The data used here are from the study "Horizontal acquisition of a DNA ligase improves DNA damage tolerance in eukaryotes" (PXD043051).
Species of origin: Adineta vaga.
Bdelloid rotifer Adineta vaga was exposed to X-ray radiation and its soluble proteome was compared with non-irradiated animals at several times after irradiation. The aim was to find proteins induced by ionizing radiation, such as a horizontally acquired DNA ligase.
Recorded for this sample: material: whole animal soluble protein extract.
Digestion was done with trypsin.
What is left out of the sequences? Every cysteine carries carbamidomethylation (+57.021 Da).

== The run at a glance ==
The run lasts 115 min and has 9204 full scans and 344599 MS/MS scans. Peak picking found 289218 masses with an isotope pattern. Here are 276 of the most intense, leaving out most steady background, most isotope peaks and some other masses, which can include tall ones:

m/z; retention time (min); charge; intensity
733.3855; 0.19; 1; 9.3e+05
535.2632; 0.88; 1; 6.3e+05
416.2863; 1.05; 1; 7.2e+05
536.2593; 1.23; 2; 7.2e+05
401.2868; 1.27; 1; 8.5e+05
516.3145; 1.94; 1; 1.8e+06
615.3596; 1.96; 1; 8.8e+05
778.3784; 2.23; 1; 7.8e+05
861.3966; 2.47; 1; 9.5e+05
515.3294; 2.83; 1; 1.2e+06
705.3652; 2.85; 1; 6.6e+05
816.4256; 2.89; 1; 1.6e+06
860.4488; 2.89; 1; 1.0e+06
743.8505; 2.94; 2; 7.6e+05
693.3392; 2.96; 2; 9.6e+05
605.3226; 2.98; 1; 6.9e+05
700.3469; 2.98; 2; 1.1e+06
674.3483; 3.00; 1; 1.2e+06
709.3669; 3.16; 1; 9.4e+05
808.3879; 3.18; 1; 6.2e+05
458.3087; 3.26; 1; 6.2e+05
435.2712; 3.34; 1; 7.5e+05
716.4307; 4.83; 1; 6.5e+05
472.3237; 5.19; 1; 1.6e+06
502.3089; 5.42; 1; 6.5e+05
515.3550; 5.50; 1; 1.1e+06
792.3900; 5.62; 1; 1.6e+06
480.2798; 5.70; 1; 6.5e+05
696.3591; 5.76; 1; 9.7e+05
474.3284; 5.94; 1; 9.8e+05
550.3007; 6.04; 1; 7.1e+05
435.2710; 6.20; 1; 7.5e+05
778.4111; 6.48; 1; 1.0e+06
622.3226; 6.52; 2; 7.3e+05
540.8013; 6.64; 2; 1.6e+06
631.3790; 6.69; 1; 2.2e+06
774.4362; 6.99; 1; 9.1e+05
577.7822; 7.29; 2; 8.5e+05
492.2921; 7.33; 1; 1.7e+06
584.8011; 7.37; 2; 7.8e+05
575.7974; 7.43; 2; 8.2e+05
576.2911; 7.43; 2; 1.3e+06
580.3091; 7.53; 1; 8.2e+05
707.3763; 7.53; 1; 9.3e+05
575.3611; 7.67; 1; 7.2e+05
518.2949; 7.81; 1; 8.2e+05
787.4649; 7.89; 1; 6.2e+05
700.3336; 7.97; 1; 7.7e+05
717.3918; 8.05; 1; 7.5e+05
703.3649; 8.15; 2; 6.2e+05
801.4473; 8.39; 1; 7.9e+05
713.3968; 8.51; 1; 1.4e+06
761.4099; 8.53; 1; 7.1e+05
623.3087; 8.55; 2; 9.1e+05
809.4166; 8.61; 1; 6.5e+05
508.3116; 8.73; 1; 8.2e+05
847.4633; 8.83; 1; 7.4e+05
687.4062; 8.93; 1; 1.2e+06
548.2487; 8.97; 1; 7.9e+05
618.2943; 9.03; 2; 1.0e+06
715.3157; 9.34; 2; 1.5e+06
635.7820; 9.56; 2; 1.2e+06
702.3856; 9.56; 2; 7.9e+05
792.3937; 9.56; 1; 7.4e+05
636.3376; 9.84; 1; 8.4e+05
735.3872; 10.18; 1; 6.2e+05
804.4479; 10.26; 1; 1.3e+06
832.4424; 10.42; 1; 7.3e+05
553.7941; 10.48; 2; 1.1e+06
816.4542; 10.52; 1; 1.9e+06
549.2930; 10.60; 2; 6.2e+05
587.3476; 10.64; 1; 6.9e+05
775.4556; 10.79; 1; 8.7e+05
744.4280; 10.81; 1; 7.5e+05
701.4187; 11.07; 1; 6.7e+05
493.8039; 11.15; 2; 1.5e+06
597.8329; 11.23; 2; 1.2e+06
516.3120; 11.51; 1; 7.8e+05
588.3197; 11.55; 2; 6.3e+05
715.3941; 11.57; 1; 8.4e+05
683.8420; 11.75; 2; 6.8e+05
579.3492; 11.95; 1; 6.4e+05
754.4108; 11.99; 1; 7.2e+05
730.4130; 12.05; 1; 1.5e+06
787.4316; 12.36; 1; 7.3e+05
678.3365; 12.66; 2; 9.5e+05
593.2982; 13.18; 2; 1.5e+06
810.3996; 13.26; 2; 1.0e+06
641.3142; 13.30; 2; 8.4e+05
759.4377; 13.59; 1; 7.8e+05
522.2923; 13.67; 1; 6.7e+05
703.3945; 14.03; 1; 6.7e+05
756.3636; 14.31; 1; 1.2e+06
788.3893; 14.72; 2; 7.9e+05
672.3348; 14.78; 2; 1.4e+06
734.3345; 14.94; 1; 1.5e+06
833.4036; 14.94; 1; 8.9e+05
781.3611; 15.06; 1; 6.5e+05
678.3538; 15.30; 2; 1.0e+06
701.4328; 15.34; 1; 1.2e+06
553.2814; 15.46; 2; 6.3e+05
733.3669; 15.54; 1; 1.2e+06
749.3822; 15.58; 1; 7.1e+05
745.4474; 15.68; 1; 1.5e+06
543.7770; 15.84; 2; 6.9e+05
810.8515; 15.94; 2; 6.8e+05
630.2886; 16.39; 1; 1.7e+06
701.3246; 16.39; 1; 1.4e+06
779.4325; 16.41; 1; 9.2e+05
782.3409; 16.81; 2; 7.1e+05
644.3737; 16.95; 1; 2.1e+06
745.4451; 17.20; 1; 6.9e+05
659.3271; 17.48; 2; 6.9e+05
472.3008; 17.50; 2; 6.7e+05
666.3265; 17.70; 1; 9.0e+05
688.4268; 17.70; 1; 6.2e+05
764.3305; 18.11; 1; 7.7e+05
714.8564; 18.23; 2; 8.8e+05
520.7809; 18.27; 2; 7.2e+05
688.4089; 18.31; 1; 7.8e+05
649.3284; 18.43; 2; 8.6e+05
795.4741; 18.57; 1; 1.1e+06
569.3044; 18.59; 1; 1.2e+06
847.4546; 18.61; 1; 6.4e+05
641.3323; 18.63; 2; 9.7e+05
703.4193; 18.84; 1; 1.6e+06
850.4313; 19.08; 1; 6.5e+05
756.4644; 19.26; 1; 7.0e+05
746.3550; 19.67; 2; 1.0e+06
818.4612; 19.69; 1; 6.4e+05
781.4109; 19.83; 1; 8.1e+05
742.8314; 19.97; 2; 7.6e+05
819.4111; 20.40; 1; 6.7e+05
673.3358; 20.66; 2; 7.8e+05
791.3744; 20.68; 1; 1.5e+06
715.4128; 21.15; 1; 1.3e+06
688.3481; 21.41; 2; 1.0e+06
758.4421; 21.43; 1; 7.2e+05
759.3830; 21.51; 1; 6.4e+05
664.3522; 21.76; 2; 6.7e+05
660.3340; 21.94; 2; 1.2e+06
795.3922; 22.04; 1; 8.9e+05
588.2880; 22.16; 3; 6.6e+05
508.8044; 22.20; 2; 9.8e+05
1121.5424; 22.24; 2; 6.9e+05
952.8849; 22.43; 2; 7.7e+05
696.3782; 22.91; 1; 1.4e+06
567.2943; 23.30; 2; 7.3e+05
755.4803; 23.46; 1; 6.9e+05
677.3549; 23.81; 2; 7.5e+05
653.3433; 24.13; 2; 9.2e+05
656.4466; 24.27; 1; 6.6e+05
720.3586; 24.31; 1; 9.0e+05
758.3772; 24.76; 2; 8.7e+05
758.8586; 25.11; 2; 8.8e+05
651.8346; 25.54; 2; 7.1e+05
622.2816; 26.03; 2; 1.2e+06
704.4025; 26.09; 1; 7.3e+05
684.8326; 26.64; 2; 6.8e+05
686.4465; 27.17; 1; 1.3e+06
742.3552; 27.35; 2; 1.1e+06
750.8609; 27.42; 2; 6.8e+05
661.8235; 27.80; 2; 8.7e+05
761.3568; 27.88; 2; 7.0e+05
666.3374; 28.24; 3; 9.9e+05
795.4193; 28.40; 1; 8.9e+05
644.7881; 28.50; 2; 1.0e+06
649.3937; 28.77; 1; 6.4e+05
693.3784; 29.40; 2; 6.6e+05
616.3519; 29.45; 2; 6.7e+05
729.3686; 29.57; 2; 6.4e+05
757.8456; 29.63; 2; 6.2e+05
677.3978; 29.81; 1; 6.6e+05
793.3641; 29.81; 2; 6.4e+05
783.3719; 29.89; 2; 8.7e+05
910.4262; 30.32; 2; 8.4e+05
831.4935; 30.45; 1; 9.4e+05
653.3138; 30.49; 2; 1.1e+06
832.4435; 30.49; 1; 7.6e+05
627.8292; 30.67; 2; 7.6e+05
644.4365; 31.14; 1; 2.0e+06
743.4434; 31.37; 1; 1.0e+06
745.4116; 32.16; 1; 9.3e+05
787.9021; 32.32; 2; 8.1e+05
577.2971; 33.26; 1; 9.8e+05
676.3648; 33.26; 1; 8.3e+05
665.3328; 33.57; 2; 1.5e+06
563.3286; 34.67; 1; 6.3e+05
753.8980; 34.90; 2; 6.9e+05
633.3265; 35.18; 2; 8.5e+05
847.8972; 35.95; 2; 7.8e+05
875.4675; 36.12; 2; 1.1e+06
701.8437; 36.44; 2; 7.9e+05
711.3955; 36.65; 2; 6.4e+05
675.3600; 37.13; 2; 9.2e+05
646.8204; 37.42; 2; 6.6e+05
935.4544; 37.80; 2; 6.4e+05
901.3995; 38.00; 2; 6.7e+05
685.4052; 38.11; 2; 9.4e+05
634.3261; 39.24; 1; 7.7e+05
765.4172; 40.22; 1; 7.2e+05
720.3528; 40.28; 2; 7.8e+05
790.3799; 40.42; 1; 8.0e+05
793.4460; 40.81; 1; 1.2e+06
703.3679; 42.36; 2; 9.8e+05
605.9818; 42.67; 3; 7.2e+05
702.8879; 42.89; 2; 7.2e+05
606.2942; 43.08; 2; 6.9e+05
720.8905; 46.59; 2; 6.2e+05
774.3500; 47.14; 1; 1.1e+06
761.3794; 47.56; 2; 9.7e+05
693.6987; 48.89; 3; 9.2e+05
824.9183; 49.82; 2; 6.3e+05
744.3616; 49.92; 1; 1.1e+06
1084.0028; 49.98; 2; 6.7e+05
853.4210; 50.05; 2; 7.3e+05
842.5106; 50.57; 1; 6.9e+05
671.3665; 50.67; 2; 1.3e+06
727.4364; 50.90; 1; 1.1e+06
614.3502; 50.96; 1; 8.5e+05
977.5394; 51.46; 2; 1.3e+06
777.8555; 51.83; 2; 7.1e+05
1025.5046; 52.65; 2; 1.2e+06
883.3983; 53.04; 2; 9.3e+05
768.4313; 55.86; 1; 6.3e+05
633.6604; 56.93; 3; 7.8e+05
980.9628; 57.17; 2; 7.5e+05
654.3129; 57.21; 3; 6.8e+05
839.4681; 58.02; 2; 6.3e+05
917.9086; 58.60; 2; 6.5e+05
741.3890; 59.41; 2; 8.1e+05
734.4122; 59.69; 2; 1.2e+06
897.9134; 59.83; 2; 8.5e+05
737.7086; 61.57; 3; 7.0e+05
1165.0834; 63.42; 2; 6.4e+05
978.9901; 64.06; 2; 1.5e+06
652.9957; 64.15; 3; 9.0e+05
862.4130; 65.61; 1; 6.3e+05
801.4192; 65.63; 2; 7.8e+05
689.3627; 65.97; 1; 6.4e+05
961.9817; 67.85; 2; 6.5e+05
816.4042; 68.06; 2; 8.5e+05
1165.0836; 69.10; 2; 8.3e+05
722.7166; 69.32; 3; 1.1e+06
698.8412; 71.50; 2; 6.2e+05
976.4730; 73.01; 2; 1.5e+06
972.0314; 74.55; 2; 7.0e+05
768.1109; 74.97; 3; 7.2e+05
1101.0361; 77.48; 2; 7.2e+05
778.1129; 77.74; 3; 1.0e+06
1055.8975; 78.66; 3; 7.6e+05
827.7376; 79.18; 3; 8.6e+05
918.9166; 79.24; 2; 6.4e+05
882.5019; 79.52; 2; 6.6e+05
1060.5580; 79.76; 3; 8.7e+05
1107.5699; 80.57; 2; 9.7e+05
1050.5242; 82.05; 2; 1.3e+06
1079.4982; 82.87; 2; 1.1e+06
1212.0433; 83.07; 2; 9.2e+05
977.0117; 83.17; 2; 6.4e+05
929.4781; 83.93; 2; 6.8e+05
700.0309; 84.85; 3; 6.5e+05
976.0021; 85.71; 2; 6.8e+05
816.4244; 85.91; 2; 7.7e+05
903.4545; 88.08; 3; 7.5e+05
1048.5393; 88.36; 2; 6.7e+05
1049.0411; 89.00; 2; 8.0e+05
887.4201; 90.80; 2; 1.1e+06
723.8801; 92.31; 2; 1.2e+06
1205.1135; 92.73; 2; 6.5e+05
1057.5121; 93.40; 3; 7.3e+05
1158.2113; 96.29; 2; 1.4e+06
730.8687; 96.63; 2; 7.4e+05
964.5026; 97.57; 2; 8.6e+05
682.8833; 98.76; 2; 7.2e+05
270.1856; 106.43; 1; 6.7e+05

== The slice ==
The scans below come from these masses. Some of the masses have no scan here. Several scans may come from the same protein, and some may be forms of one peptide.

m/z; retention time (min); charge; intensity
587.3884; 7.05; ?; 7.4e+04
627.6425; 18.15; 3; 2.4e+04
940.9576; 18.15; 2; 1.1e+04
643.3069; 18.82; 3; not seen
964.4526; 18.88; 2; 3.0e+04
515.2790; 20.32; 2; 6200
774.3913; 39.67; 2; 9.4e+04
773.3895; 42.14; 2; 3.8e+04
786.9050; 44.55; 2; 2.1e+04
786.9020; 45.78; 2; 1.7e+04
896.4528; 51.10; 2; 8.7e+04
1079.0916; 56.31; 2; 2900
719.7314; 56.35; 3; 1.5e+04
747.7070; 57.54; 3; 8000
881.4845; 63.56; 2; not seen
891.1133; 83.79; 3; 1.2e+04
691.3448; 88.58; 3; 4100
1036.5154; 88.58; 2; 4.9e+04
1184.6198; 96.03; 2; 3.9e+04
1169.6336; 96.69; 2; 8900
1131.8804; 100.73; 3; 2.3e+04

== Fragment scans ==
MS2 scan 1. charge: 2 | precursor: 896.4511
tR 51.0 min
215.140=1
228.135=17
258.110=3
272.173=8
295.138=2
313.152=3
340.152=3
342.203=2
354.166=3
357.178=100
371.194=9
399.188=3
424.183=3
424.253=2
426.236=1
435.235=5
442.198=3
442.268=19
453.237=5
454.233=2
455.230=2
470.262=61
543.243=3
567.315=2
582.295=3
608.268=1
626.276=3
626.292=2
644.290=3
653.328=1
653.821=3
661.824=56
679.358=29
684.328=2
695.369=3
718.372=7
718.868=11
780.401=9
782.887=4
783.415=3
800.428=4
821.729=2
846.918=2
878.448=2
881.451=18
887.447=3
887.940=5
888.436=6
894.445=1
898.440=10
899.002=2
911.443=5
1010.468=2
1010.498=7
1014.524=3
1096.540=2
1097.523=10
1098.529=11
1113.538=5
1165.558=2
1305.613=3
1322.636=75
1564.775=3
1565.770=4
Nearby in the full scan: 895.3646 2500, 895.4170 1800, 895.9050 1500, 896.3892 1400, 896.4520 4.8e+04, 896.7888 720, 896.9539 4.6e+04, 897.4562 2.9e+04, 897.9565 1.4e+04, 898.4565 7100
Match: VQEIPQSETTPFYPR (prob. 99%)
Fragment matches:
b2	228.135
int QE	258.110
y2	272.173
int PQS-H2O	295.138
int PQS	313.152
b3-NH3	340.152
b3	357.178
int QEI	371.194
int IPQS	426.236
y3	435.235
a4	442.268
b4-NH3	453.237
b4	470.262
int PQSET	543.243
b5	567.315
y4	582.295
int PQSETT	644.290
y11²⁺	661.824
y5	679.358
b6	695.369
y12²⁺	718.372
y12²⁺ isotope	718.868
y6	780.401
y13²⁺	782.887
y14²⁺	846.918
y7	881.451
prec-H2O²⁺	887.447
prec-NH3²⁺	887.940
prec-NH3²⁺ isotope	888.436
b8	911.443
y8	1010.498
y9	1097.523
y9 isotope	1098.529
b10	1113.538
y11-NH3	1305.613
y11	1322.636
y13	1564.775
y13 isotope	1565.770

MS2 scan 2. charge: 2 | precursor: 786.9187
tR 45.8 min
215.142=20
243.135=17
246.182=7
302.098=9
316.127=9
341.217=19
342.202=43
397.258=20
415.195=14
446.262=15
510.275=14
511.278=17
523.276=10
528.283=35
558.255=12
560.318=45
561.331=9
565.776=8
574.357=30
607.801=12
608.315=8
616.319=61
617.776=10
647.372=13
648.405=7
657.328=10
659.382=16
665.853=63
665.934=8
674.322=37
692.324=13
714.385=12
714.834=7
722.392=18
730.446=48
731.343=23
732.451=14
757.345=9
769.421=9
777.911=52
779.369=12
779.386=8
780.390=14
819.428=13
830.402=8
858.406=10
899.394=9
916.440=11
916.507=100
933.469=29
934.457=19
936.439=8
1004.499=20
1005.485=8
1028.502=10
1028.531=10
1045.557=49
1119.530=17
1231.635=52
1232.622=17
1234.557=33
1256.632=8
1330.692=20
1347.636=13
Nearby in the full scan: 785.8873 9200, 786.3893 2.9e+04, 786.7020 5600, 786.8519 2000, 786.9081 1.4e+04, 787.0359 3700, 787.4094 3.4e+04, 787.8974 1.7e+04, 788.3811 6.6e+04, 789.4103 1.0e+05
Match: unidentified

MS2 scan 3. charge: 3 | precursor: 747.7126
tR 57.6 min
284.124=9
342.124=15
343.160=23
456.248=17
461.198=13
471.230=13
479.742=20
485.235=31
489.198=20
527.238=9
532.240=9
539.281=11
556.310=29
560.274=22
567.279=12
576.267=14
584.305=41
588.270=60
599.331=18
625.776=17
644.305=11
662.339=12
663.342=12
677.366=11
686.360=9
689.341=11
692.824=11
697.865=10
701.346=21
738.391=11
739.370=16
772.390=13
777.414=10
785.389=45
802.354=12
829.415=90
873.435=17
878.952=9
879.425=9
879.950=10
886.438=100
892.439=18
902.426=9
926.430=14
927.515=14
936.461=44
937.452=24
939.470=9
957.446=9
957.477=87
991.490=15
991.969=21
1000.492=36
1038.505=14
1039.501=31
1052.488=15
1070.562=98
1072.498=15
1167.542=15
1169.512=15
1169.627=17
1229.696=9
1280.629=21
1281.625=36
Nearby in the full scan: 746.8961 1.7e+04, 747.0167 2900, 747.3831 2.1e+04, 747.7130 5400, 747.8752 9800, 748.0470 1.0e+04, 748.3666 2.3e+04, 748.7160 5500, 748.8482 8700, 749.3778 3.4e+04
Match: LQQDVPEDFVIATGETHSVR (prob. 99%)
Fragment matches:
int QDV	343.160
b4	485.235
int PEDF	489.198
a5	556.310
b5-NH3	567.279
b5	584.305
int PEDFV	588.270
y5	599.331
b6-H2O	663.342
y7	785.389
y15²⁺	829.415
y16²⁺	878.952
y8	886.438
y17²⁺	936.461
y9-H2O	939.470
y9	957.477
y18-H2O²⁺	991.490
y18-NH3²⁺	991.969
y18²⁺	1000.492
y10	1070.562
b9	1072.498
y11	1169.627

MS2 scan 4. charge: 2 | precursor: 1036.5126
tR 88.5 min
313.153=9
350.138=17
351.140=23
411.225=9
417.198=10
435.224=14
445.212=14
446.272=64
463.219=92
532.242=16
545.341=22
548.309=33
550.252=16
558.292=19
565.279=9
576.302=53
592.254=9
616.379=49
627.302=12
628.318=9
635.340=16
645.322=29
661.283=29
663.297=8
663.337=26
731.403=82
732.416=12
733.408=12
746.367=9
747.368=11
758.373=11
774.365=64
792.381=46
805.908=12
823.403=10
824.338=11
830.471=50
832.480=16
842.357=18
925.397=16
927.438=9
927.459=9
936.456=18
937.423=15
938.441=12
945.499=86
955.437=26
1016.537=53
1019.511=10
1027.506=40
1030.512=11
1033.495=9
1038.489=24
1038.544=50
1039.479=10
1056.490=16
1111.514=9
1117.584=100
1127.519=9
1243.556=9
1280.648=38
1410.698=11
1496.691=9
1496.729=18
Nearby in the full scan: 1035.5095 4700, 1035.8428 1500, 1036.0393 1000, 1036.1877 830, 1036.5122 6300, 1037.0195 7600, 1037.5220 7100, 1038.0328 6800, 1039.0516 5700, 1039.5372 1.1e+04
Match: ISFDLSEYTADVDAVGTLR (prob. 99%)
Fragment matches:
a4	435.224
b4-H2O	445.212
y4	446.272
b4	463.219
y5	545.341
a5	548.309
b5-H2O	558.292
b5	576.302
y6	616.379
a6	635.340
b6-H2O	645.322
b6	663.337
y7	731.403
b7-H2O	774.365
b7	792.381
y8	830.471
y17-H2O²⁺	927.459
y17²⁺	936.456
b8-H2O	937.423
y9	945.499
b8	955.437
y10	1016.537
prec-H2O²⁺	1027.506
b9-H2O	1038.489
b9	1056.490
y11	1117.584
b10	1127.519
y12	1280.648
y14	1496.729

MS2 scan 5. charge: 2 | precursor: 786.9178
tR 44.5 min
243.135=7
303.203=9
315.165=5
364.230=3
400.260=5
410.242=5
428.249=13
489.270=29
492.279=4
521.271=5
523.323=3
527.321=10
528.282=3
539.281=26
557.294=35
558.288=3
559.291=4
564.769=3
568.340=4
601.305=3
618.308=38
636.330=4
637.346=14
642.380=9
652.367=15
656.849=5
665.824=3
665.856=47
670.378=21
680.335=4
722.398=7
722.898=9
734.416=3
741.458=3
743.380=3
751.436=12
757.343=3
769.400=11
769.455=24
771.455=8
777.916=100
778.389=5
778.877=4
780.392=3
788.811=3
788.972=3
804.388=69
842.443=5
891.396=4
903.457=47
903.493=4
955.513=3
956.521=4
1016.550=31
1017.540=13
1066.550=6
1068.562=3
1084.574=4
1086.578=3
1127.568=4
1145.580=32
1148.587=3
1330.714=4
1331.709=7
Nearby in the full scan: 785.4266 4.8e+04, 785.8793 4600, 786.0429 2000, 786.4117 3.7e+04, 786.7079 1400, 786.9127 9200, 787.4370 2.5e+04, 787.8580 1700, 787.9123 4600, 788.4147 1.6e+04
Match: none found

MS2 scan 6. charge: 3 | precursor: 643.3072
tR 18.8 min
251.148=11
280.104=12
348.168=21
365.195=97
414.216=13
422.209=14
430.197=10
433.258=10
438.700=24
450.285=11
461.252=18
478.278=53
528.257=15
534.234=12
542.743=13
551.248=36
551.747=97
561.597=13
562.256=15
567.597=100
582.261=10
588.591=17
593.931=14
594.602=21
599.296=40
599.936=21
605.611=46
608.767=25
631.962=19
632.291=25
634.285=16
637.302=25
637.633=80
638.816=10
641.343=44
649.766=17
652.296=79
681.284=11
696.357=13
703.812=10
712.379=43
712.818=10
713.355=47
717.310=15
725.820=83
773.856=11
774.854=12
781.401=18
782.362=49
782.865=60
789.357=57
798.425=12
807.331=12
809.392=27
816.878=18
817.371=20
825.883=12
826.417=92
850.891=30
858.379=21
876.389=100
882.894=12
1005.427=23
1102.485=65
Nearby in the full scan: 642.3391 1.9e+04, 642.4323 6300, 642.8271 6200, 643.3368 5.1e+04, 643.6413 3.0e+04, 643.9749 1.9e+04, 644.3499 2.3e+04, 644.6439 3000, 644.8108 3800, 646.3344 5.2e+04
Match: INHLYANPESHTEGAM[+15.9949]K (prob. 99%)
Fragment matches:
int HL	251.148
b3-NH3	348.168
b3	365.195
int HLY	414.216
y4	422.209
y8²⁺	438.700
a4	450.285
b4-NH3	461.252
b4	478.278
int NHLY	528.257
y10-H2O²⁺	542.743
y5	551.248
y10²⁺	551.747
y15³⁺	567.597
y16³⁺	605.611
y11²⁺	608.767
y6-H2O	634.285
prec-H2O³⁺	637.302
prec-NH3³⁺	637.633
b5	641.343
y6	652.296
int PESHTE	681.284
b6	712.379
y13-NH3²⁺	717.310
y13²⁺	725.820
b14-NH3²⁺	773.856
b14²⁺	782.362
b14²⁺ isotope	782.865
y7	789.357
a7	798.425
b7-NH3	809.392
b7	826.417
y15²⁺	850.891
y8-H2O	858.379
y8	876.389
b16-NH3²⁺	882.894
y9	1005.427
y10	1102.485

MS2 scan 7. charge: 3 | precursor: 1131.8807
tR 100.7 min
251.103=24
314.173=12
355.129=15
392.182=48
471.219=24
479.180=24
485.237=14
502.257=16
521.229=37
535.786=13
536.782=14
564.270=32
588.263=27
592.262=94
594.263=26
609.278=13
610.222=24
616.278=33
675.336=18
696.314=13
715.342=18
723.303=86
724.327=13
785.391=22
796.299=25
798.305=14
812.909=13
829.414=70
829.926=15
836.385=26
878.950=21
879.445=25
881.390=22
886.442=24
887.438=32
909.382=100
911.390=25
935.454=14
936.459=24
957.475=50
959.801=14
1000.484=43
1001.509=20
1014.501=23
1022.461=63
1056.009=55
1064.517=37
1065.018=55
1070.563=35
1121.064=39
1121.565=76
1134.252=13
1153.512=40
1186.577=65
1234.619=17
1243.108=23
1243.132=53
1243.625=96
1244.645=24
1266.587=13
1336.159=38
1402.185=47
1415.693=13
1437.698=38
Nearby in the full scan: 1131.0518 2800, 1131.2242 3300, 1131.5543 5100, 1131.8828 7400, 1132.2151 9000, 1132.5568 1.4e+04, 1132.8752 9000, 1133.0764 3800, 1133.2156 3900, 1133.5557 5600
Relative to scan 3, this peptide measures about 1152.50 Da heavier. Recurring here: that scan's y7, y8, y9, y10, y15²⁺, y16²⁺, y17²⁺ and y18²⁺.
Match: DYIEAMWLMLQQDVPEDFVIATGETHSVR (prob. 99%)
Fragment matches:
a2	251.103
int IEA	314.173
b3	392.182
int QQDV	471.219
int LQQD	485.237
b4	521.229
y10²⁺	535.786
a5	564.270
int PEDFV	588.263
b5	592.262
b6	723.303
y7	785.391
y15²⁺	829.414
y16²⁺	878.950
y16²⁺ isotope	879.445
a7	881.390
y8	886.442
b7	909.382
y17²⁺	936.459
y9	957.475
y18²⁺	1000.484
b8	1022.461
y19-NH3²⁺	1056.009
y19²⁺	1064.517
y19²⁺ isotope	1065.018
y10	1070.563
y20²⁺	1121.064
y20²⁺ isotope	1121.565
b9	1153.512
y21²⁺	1186.577
y22-NH3²⁺	1234.619
y22²⁺	1243.132
y22²⁺ isotope	1243.625
b10	1266.587
y23²⁺	1336.159

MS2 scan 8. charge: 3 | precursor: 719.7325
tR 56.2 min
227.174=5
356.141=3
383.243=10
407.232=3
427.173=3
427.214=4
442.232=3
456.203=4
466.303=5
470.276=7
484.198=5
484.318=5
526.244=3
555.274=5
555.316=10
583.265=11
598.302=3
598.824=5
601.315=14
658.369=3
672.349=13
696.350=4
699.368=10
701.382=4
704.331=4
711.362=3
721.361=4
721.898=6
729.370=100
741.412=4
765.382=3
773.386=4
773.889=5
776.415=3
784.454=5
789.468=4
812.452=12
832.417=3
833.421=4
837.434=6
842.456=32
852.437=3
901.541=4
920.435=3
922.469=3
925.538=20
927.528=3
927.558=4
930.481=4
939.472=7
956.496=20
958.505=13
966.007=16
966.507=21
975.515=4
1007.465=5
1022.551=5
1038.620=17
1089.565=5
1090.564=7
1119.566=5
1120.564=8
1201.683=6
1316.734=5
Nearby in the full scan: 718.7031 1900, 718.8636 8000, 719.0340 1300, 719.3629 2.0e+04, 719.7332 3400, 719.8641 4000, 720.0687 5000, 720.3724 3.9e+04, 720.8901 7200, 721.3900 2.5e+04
Match: IVASVKPTEIYNLGAMSHVK (prob. 99%)
Fragment matches:
int MSH	356.141
y3	383.243
int AMSH	427.173
y4	470.276
y5	601.315
b12²⁺	658.369
y6	672.349
y7-H2O	711.362
y7	729.370
y8	842.456
b9	925.538
y9-NH3	939.472
y9	956.496
y19²⁺	1022.551
b10	1038.620
y10	1119.566
b11	1201.683

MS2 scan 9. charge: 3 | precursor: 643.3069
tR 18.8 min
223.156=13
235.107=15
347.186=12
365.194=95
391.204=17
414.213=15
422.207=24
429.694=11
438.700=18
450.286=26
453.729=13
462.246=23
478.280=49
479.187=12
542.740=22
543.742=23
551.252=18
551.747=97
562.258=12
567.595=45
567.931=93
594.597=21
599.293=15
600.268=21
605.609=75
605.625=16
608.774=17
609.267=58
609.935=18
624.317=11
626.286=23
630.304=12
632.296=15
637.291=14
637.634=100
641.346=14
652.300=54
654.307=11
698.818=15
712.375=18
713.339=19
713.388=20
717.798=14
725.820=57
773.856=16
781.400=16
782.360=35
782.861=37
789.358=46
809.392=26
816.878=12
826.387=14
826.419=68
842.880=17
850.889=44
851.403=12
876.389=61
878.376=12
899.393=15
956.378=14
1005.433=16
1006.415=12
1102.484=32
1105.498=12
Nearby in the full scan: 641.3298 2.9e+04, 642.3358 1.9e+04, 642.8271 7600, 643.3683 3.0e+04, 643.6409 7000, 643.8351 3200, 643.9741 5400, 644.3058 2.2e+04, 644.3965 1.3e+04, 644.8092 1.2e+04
The same precursor as scan 6 and at about the same time. Shared peaks include scan 6's y9, y10, y10²⁺, y11²⁺, y13²⁺, y15²⁺, y15³⁺ and y16³⁺.
Match: INHLYANPESHTEGAM[+15.9949]K (prob. 99%)
Fragment matches:
int YA	235.107
b3-H2O	347.186
b3	365.194
int HLY	414.213
y4	422.207
y8-H2O²⁺	429.694
y8²⁺	438.700
a4	450.286
b8-NH3²⁺	453.729
b8²⁺	462.246
b4	478.280
y10-H2O²⁺	542.740
y5	551.252
y10²⁺	551.747
y15³⁺	567.595
y16³⁺	605.609
y11²⁺	608.774
b5-NH3	624.317
b11-NH3²⁺	630.304
prec-NH3³⁺	637.634
b5	641.346
y6	652.300
b6	712.375
y13²⁺	725.820
b14-NH3²⁺	773.856
b14²⁺	782.360
b14²⁺ isotope	782.861
y7	789.358
b7-NH3	809.392
b7	826.419
y15²⁺	850.889
y8	876.389
y16-NH3²⁺	899.393
y9	1005.433
y10	1102.484

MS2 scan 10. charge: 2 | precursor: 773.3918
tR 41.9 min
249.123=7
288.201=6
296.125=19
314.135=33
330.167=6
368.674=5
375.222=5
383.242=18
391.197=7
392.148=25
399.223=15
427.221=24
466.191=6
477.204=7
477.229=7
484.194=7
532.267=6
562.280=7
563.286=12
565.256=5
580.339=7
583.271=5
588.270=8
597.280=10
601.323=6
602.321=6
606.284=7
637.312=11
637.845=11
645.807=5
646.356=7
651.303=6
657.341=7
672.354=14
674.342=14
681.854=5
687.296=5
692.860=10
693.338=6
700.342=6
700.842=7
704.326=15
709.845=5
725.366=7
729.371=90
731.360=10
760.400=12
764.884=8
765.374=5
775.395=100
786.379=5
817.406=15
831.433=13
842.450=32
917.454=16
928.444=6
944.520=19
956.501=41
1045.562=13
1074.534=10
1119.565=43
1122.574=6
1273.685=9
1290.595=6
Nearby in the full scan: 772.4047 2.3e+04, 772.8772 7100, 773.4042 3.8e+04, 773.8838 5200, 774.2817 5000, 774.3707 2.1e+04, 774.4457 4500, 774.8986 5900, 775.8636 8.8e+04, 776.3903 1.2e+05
Match: PSEIYNLGAMSHVK (prob. 99%)
Fragment matches:
b3-H2O	296.125
b3	314.135
int SEI	330.167
y3	383.242
int IYN	391.197
a4	399.223
b4	427.221
y5	601.323
y6	672.354
b6-NH3	687.296
b13²⁺	700.342
b13²⁺ isotope	700.842
b6	704.326
y7	729.371
prec-NH3²⁺	764.884
b7	817.406
y8	842.450
b9-NH3	928.444
y9	956.501
y10	1119.565

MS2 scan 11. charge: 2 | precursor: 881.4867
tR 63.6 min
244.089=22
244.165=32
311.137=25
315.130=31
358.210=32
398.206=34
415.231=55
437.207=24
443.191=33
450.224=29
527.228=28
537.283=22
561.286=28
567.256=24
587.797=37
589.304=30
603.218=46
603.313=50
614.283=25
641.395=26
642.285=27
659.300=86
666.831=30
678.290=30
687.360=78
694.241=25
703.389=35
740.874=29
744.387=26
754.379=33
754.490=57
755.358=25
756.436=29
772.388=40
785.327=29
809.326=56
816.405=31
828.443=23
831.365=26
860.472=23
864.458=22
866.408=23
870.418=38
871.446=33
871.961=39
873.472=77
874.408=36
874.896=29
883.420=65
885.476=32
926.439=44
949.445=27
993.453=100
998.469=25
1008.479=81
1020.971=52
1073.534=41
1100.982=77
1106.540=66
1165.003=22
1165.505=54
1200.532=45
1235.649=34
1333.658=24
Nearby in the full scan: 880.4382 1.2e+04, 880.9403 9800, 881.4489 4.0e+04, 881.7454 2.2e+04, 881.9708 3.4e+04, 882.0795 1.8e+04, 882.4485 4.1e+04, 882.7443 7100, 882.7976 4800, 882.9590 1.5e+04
Match: YFRPTEVDLLIGNPK (prob. 90%)
Fragment matches:
y2	244.165
b2	311.137
y3	358.210
y4-NH3	398.206
y4	415.231
b9²⁺	561.286
y6	641.395
y7	754.490
b8	1008.479

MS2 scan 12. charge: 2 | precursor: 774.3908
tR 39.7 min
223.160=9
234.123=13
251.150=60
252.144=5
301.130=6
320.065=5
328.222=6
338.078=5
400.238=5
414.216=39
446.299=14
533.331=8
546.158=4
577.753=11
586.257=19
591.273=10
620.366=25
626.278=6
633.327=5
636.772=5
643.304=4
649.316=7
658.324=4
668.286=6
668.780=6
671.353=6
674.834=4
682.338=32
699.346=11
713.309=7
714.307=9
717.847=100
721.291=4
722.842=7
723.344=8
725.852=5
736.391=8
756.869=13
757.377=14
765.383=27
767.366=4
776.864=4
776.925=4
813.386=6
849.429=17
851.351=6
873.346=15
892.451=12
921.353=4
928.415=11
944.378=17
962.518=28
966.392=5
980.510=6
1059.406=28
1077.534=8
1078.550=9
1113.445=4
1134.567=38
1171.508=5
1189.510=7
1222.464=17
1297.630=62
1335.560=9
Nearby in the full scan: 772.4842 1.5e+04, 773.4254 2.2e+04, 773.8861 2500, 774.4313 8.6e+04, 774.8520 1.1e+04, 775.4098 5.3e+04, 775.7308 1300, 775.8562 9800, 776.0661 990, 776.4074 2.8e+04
Match: LHYGDLNDSSSLVK (prob. 99%)
Fragment matches:
a2	223.160
b2	251.150
int HY	301.130
b3	414.216
y4	446.299
y5	533.331
b5	586.257
y6	620.366
y12²⁺	649.316
a6	671.353
b6	699.346
y13²⁺	717.847
prec-H2O²⁺	765.383
b7	813.386
y8	849.429
b8	928.415
y9	962.518
y10	1077.534
y11	1134.567
b11-H2O	1171.508
b11	1189.510
y12	1297.630

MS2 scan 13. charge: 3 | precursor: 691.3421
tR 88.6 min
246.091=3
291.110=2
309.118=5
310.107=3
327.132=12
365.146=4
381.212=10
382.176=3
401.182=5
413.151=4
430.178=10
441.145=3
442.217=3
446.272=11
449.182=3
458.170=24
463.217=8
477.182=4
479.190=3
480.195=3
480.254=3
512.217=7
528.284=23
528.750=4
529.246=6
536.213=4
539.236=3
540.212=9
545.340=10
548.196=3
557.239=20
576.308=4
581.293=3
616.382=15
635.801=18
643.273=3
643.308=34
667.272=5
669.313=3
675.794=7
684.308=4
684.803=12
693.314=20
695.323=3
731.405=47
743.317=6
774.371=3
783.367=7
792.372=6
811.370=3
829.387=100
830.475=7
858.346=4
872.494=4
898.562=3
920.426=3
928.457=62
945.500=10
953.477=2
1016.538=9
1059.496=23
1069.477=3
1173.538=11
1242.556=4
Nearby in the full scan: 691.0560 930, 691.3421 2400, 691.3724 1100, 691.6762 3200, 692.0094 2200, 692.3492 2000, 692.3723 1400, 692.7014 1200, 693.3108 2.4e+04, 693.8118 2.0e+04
The same neutral mass as scan 4, at another charge and at about the same time. Recurring here: that scan's b7, y4, y5, y6, y7, y8, y9 and y10.
Match: ISFDLSEYTADVDAVGTLR (prob. 99%)
Fragment matches:
y4	446.272
b4	463.217
y5	545.340
b5	576.308
y6	616.382
y7	731.405
b7-H2O	774.371
b7	792.372
y8	830.475
y9	945.500
y10	1016.538
b11	1242.556

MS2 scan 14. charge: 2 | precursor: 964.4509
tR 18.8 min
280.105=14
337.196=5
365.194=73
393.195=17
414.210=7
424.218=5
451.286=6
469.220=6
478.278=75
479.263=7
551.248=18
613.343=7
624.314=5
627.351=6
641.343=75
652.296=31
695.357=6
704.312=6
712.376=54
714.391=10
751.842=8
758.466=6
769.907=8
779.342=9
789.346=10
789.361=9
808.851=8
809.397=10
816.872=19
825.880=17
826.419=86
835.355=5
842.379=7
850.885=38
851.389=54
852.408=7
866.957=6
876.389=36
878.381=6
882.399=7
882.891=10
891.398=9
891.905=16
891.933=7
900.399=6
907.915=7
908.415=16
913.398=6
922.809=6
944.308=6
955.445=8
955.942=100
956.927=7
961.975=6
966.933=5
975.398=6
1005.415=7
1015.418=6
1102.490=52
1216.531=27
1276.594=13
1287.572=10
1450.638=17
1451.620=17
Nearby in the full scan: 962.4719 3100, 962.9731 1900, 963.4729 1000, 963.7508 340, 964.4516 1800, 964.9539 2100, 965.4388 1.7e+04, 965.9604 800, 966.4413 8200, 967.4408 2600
The same neutral mass as scan 9, in a different charge state and at about the same time. The peaks in common include scan 9's b7, y5, y6, y7, y8, y9, y10 and y15²⁺.
Match: INHLYANPESHTEGAM[+15.9949]K (prob. 95%)
Fragment matches:
a3	337.196
b3	365.194
b4	478.278
y5	551.248
a5	613.343
b5-NH3	624.314
b5	641.343
y6	652.296
b6-NH3	695.357
b6	712.376
y7	789.361
b7-NH3	809.397
b7	826.419
y15-NH3²⁺	842.379
y15²⁺	850.885
y15²⁺ isotope	851.389
y8	876.389
b16-H2O²⁺	882.399
b16-NH3²⁺	882.891
b16²⁺	891.398
b16²⁺ isotope	891.905
y16²⁺	907.915
y16²⁺ isotope	908.415
prec-H2O²⁺	955.445
prec-NH3²⁺	955.942
y9	1005.415
y10	1102.490
y11	1216.531
b11	1276.594
y12	1287.572
y13	1450.638

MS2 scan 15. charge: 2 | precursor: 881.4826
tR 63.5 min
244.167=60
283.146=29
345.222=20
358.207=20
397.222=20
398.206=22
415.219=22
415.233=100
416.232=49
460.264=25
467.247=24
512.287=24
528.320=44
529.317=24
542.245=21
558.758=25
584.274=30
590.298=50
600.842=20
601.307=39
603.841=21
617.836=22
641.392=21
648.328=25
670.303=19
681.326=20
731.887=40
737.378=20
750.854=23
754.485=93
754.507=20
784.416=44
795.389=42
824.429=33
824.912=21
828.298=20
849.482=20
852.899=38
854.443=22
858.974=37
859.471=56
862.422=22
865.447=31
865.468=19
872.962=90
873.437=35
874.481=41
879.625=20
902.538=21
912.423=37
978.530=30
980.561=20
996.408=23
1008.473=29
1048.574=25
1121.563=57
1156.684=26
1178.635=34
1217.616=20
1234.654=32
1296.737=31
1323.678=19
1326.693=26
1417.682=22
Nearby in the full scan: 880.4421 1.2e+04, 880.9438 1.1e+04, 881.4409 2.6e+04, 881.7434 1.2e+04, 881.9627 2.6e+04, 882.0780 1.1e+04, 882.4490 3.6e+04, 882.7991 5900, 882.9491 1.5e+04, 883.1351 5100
The same precursor as scan 11 and at about the same time. Shared peaks include scan 11's b8, y2, y3, y4, y6 and y7.
Match: YFRPTEVDLLIGNPK (prob. 99%)
Fragment matches:
y2	244.167
a2	283.146
y3	358.207
y4-H2O	397.222
y4-NH3	398.206
y4	415.233
b3	467.247
y5	528.320
int PTEVD	542.245
b10²⁺	617.836
y6	641.392
b5-NH3	648.328
y7	754.485
prec-NH3²⁺	872.962
b8	1008.473
b9	1121.563
b10-NH3	1217.616
b10	1234.654

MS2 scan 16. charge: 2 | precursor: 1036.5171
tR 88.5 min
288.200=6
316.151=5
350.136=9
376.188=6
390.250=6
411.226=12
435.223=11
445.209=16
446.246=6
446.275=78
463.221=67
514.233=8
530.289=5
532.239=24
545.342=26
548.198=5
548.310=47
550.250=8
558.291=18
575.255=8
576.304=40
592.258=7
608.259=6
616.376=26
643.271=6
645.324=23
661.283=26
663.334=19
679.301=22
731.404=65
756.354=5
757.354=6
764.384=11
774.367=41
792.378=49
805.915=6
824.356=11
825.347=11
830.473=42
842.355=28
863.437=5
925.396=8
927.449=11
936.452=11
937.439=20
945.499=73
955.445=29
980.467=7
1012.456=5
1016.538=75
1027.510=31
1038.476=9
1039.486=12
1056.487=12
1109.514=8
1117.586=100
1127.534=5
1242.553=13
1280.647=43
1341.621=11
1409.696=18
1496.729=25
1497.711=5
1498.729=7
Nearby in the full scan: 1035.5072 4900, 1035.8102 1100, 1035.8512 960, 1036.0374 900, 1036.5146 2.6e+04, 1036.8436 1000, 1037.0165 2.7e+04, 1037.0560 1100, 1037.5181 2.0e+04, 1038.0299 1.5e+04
The same precursor as scan 4 and at about the same time. Recurring here: scan 4's y7, y8, y9, y10, y11, y12, y14 and y17²⁺.
Match: ISFDLSEYTADVDAVGTLR (prob. 98%)
Fragment matches:
y2	288.200
int DLS	316.151
int SFD	350.136
int FDL	376.188
a4	435.223
b4-H2O	445.209
y4	446.275
b4	463.221
y5	545.342
a5	548.310
b5-H2O	558.291
b5	576.304
y6	616.376
b6-H2O	645.324
b6	663.334
y7	731.404
a7	764.384
b7-H2O	774.367
b7	792.378
y8	830.473
y17-H2O²⁺	927.449
y17²⁺	936.452
b8-H2O	937.439
y9	945.499
b8	955.445
y10	1016.538
prec-H2O²⁺	1027.510
b9-H2O	1038.476
b9	1056.487
b10-H2O	1109.514
y11	1117.586
b10	1127.534
b11	1242.553
y12	1280.647
b12	1341.621
y13	1409.696
y14	1496.729

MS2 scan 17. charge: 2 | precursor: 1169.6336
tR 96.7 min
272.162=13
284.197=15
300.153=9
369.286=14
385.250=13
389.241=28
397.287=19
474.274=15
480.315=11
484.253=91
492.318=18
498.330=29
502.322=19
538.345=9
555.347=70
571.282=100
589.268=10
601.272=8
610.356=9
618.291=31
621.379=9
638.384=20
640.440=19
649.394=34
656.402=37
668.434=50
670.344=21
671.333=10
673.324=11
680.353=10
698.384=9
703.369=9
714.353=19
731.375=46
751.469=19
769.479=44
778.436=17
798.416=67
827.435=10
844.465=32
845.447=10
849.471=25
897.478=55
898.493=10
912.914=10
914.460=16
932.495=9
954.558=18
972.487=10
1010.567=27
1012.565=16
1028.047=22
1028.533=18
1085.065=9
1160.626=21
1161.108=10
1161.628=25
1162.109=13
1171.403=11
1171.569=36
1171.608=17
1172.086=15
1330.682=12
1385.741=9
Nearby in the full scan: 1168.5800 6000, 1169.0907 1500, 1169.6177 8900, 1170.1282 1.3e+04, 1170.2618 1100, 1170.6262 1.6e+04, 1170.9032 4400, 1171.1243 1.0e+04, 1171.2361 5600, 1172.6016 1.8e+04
Match: not identified

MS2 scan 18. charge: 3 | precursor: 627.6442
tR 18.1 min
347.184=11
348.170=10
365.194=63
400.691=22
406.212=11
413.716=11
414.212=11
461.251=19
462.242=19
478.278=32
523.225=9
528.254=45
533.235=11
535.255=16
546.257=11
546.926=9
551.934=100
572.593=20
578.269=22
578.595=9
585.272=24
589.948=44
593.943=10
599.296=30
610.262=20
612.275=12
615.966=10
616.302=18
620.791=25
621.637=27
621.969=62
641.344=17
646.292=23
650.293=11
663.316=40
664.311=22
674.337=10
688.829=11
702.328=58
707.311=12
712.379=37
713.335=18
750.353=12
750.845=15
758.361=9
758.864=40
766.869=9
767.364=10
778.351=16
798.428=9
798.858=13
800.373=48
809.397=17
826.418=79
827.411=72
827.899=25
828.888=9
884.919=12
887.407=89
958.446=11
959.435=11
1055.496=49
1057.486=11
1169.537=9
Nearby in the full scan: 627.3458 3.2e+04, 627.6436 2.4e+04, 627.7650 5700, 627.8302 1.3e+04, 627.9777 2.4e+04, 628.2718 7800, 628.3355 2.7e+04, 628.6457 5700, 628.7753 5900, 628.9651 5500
Match: INHLYANPASHQEGAMK (prob. 99%)
Fragment matches:
b3-H2O	347.184
b3-NH3	348.170
b3	365.194
y7²⁺	400.691
y4	406.212
b7²⁺	413.716
int HLY	414.212
b4-NH3	461.251
b8²⁺	462.242
b4	478.278
y10²⁺	528.254
y5	535.255
y15³⁺	551.934
y11²⁺	585.272
y16³⁺	589.948
y12-NH3²⁺	612.275
y12²⁺	620.791
prec-H2O³⁺	621.637
prec-NH3³⁺	621.969
b5	641.344
y6-NH3	646.292
int PASHQE	650.293
y6	663.316
y13²⁺	702.328
b6	712.379
y14-NH3²⁺	750.353
b14-NH3²⁺	758.361
y14²⁺	758.864
b14²⁺	766.869
b14²⁺ isotope	767.364
a7	798.428
y7	800.373
b7-NH3	809.397
b7	826.418
y8	887.407
y9	958.446
y10	1055.496
y11	1169.537

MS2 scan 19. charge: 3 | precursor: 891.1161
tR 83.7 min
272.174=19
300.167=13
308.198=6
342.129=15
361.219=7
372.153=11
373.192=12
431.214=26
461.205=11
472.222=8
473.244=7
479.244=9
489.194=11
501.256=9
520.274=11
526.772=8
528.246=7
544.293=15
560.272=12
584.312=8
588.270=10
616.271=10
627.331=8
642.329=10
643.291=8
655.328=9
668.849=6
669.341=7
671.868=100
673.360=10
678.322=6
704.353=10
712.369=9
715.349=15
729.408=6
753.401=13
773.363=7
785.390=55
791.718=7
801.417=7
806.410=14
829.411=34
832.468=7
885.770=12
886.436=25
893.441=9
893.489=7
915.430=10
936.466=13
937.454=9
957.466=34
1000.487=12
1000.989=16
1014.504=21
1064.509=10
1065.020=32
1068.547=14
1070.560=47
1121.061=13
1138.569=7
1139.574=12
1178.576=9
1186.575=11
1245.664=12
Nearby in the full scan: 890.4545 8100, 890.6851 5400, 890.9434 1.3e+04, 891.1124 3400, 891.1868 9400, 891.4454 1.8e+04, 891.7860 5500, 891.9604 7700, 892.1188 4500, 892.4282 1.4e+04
Against scan 3, this peptide measures about 430.21 Da heavier. Shared peaks include that scan's y7, y8, y9, y10, y15²⁺, y17²⁺ and y18²⁺. Shifted by that mass: that scan's b4 to 915.430 (b7 here), b5 to 1014.504 (b8 here).
Match: WLMLQQDVPEDFVIATGETHSVR (prob. 99%)
Fragment matches:
a2	272.174
b2	300.167
int PED	342.129
y3	361.219
int QQD	372.153
int MLQ	373.192
b3	431.214
y9²⁺	479.244
int PEDF	489.194
y10-H2O²⁺	526.772
b4	544.293
b5-NH3	655.328
y7	785.390
y15²⁺	829.411
y8	886.436
b7	915.430
y17²⁺	936.466
y9	957.466
y18²⁺	1000.487
y18²⁺ isotope	1000.989
b8	1014.504
y19²⁺	1064.509
y10	1070.560
y20²⁺	1121.061
y21²⁺	1186.575

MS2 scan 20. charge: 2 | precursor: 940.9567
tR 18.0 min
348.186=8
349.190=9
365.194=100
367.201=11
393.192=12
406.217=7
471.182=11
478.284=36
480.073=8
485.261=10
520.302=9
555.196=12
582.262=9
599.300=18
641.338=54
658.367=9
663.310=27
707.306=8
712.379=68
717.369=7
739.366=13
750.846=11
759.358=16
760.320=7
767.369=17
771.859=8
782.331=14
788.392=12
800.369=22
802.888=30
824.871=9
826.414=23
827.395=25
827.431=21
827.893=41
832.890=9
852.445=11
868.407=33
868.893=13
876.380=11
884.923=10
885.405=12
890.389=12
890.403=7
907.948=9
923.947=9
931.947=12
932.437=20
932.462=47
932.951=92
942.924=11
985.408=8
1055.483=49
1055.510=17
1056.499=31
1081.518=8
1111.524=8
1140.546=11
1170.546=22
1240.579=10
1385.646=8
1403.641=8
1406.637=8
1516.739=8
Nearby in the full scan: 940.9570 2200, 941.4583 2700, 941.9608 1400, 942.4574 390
The same neutral mass as scan 18, at another charge and at about the same time. Recurring here: that scan's b4, b5, b6, b7, y4, y6, y7 and y10.
Match: INHLYANPASHQEGAMK (prob. 99%)
Fragment matches:
y3	349.190
b3	365.194
int PASH	393.192
y4	406.217
b4	478.284
b5	641.338
y6	663.310
b6	712.379
y7	800.369
b7	826.414
y15²⁺	827.395
y15²⁺ isotope	827.893
prec-H2O²⁺	931.947
prec-NH3²⁺	932.437
y10	1055.483
y12	1240.579
y13-H2O	1385.646
y13	1403.641
y14	1516.739

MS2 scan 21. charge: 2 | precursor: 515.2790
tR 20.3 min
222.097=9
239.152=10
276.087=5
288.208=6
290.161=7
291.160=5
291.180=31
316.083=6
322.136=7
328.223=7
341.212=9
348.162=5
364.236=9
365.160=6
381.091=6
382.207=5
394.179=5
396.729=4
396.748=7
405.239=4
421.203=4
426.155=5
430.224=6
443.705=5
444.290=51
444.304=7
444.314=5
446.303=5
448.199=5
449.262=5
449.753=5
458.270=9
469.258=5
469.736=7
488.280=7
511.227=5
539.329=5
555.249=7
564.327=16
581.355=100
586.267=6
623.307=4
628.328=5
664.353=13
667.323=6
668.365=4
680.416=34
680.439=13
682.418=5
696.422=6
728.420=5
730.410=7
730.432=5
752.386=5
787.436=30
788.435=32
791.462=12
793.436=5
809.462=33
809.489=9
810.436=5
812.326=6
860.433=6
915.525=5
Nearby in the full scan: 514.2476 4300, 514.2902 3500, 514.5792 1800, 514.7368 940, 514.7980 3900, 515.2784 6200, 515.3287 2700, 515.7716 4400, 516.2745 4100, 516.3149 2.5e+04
Match: GYEVHGVIR (prob. 99%)
Fragment matches:
y2	288.208
y5²⁺	291.180
a3	322.136
y7-NH3²⁺	396.729
y7²⁺	405.239
y4	444.290
y5-NH3	564.327
y5	581.355
b5	586.267
y6	680.416
y7-H2O	791.462
y7	809.462

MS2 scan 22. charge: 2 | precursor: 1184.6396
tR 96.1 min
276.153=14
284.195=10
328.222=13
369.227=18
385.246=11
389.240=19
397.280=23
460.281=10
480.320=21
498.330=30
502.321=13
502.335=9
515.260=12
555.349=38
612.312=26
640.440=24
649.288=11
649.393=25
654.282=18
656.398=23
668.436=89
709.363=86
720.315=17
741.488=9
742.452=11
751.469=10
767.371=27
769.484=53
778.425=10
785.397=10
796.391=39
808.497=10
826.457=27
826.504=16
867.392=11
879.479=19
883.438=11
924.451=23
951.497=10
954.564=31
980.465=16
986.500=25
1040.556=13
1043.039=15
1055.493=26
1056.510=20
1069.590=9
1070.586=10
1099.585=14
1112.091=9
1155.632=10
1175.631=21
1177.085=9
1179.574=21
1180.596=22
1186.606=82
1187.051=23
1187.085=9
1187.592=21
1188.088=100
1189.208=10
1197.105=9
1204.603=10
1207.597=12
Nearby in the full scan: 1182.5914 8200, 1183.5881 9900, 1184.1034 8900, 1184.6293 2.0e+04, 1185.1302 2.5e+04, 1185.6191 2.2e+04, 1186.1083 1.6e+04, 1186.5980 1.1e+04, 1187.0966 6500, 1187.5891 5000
Match: VALITGITGQDGSYLTEFLLEK (prob. 99%)
Fragment matches:
y2	276.153
b3	284.195
int LIT	328.222
int LITG	385.246
y3	389.240
b4	397.280
b5-H2O	480.320
b5	498.330
y4	502.321
b6	555.349
a7	640.440
y5	649.393
b7	668.436
a8	741.488
b8-H2O	751.469
b8	769.484
y6	778.425
b9-H2O	808.497
b9	826.504
y7	879.479
b10	954.564
y18²⁺	986.500
y19²⁺	1043.039
b11	1069.590
b11 isotope	1070.586
y20²⁺	1099.585
y9	1155.632
prec-H2O²⁺	1175.631

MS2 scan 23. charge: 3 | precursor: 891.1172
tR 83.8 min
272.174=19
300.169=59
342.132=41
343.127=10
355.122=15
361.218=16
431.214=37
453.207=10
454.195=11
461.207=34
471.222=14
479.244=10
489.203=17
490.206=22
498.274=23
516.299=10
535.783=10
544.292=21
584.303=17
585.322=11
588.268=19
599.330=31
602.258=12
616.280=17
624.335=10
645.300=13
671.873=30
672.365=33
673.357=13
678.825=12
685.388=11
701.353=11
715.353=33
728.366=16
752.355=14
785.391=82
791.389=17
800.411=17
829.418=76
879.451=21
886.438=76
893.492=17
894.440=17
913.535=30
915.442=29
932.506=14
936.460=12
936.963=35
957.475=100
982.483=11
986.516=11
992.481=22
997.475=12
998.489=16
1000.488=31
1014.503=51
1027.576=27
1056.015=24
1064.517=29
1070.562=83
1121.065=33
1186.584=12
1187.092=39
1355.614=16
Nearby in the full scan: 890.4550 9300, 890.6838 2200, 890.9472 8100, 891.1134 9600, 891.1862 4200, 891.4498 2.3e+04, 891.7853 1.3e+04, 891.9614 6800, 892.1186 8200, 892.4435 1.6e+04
The same precursor as scan 19 and at about the same time. Recurring here: scan 19's y9²⁺, y10, y15²⁺, y17²⁺, y18²⁺, y19²⁺, y20²⁺ and y21²⁺.
Match: WLMLQQDVPEDFVIATGETHSVR (prob. 99%)
Fragment matches:
a2	272.174
b2	300.169
int PED	342.132
y3	361.218
b3	431.214
int QQDV	471.222
y9²⁺	479.244
y4	498.274
a4	516.299
y10²⁺	535.783
b4	544.292
y11²⁺	585.322
int PEDFV	588.268
y5	599.330
b5	672.365
int PEDFVI	701.353
y6	728.366
y7	785.391
y21³⁺	791.389
b6	800.411
y15²⁺	829.418
y8	886.438
b7	915.442
y17²⁺	936.460
y9	957.475
a8	986.516
b8-NH3	997.475
y18²⁺	1000.488
b8	1014.503
y19-NH3²⁺	1056.015
y19²⁺	1064.517
y10	1070.562
y20²⁺	1121.065
y21²⁺	1186.584
b11	1355.614

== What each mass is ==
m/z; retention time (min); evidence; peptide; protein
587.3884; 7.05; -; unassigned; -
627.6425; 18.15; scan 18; INHLYANPASHQEGAMK; a variant or close relative of GDP-mannose 4,6-dehydratase (A0A813UUI6)
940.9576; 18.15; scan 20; INHLYANPASHQEGAMK; a variant or close relative of GDP-mannose 4,6-dehydratase (A0A813UUI6)
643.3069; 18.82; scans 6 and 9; INHLYANPESHTEGAM[+15.9949]K; GDP-mannose 4,6-dehydratase (A0A813UUI6)
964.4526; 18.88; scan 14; INHLYANPESHTEGAM[+15.9949]K; GDP-mannose 4,6-dehydratase (A0A813UUI6)
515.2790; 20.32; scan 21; GYEVHGVIR; a variant or close relative of GDP-mannose 4,6-dehydratase (A0A813UUI6)
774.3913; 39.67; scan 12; LHYGDLNDSSSLVK; GDP-mannose 4,6-dehydratase (A0A813UUI6)
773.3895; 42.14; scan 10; PSEIYNLGAMSHVK; a variant or close relative of GDP-mannose 4,6-dehydratase (A0A813UUI6)
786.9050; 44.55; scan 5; unassigned; -
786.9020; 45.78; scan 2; unassigned; -
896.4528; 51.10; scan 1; VQEIPQSETTPFYPR; GDP-mannose 4,6-dehydratase (A0A813UUI6)
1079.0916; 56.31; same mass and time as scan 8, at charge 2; IVASVKPTEIYNLGAMSHVK; GDP-mannose 4,6-dehydratase (A0A813UUI6)
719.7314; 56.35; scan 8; IVASVKPTEIYNLGAMSHVK; GDP-mannose 4,6-dehydratase (A0A813UUI6)
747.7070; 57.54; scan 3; LQQDVPEDFVIATGETHSVR; a variant or close relative of GDP-mannose 4,6-dehydratase (A0A813UUI6)
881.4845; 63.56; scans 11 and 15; YFRPTEVDLLIGNPK; a variant or close relative of GDP-mannose 4,6-dehydratase (A0A813UUI6)
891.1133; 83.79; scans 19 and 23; WLMLQQDVPEDFVIATGETHSVR; a variant or close relative of GDP-mannose 4,6-dehydratase (A0A813UUI6)
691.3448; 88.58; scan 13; ISFDLSEYTADVDAVGTLR; GDP-mannose 4,6-dehydratase (A0A813UUI6)
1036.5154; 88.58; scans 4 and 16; ISFDLSEYTADVDAVGTLR; GDP-mannose 4,6-dehydratase (A0A813UUI6)
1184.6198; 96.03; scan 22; VALITGITGQDGSYLTEFLLEK; a variant or close relative of GDP-mannose 4,6-dehydratase (A0A813UUI6)
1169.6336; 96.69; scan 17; unassigned; -
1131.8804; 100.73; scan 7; DYIEAMWLMLQQDVPEDFVIATGETHSVR; a variant or close relative of GDP-mannose 4,6-dehydratase (A0A813UUI6)

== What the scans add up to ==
- Scans 1, 3, 4, 6, 7, 8, 9, 10, 11, 12, 13, 14, 15, 16, 18, 19, 20, 21, 22 and 23: 13 peptides of GDP-mannose 4,6-dehydratase (BJG266_LOCUS6865, A0A813UUI6, Adineta steineri) or of its close relatives.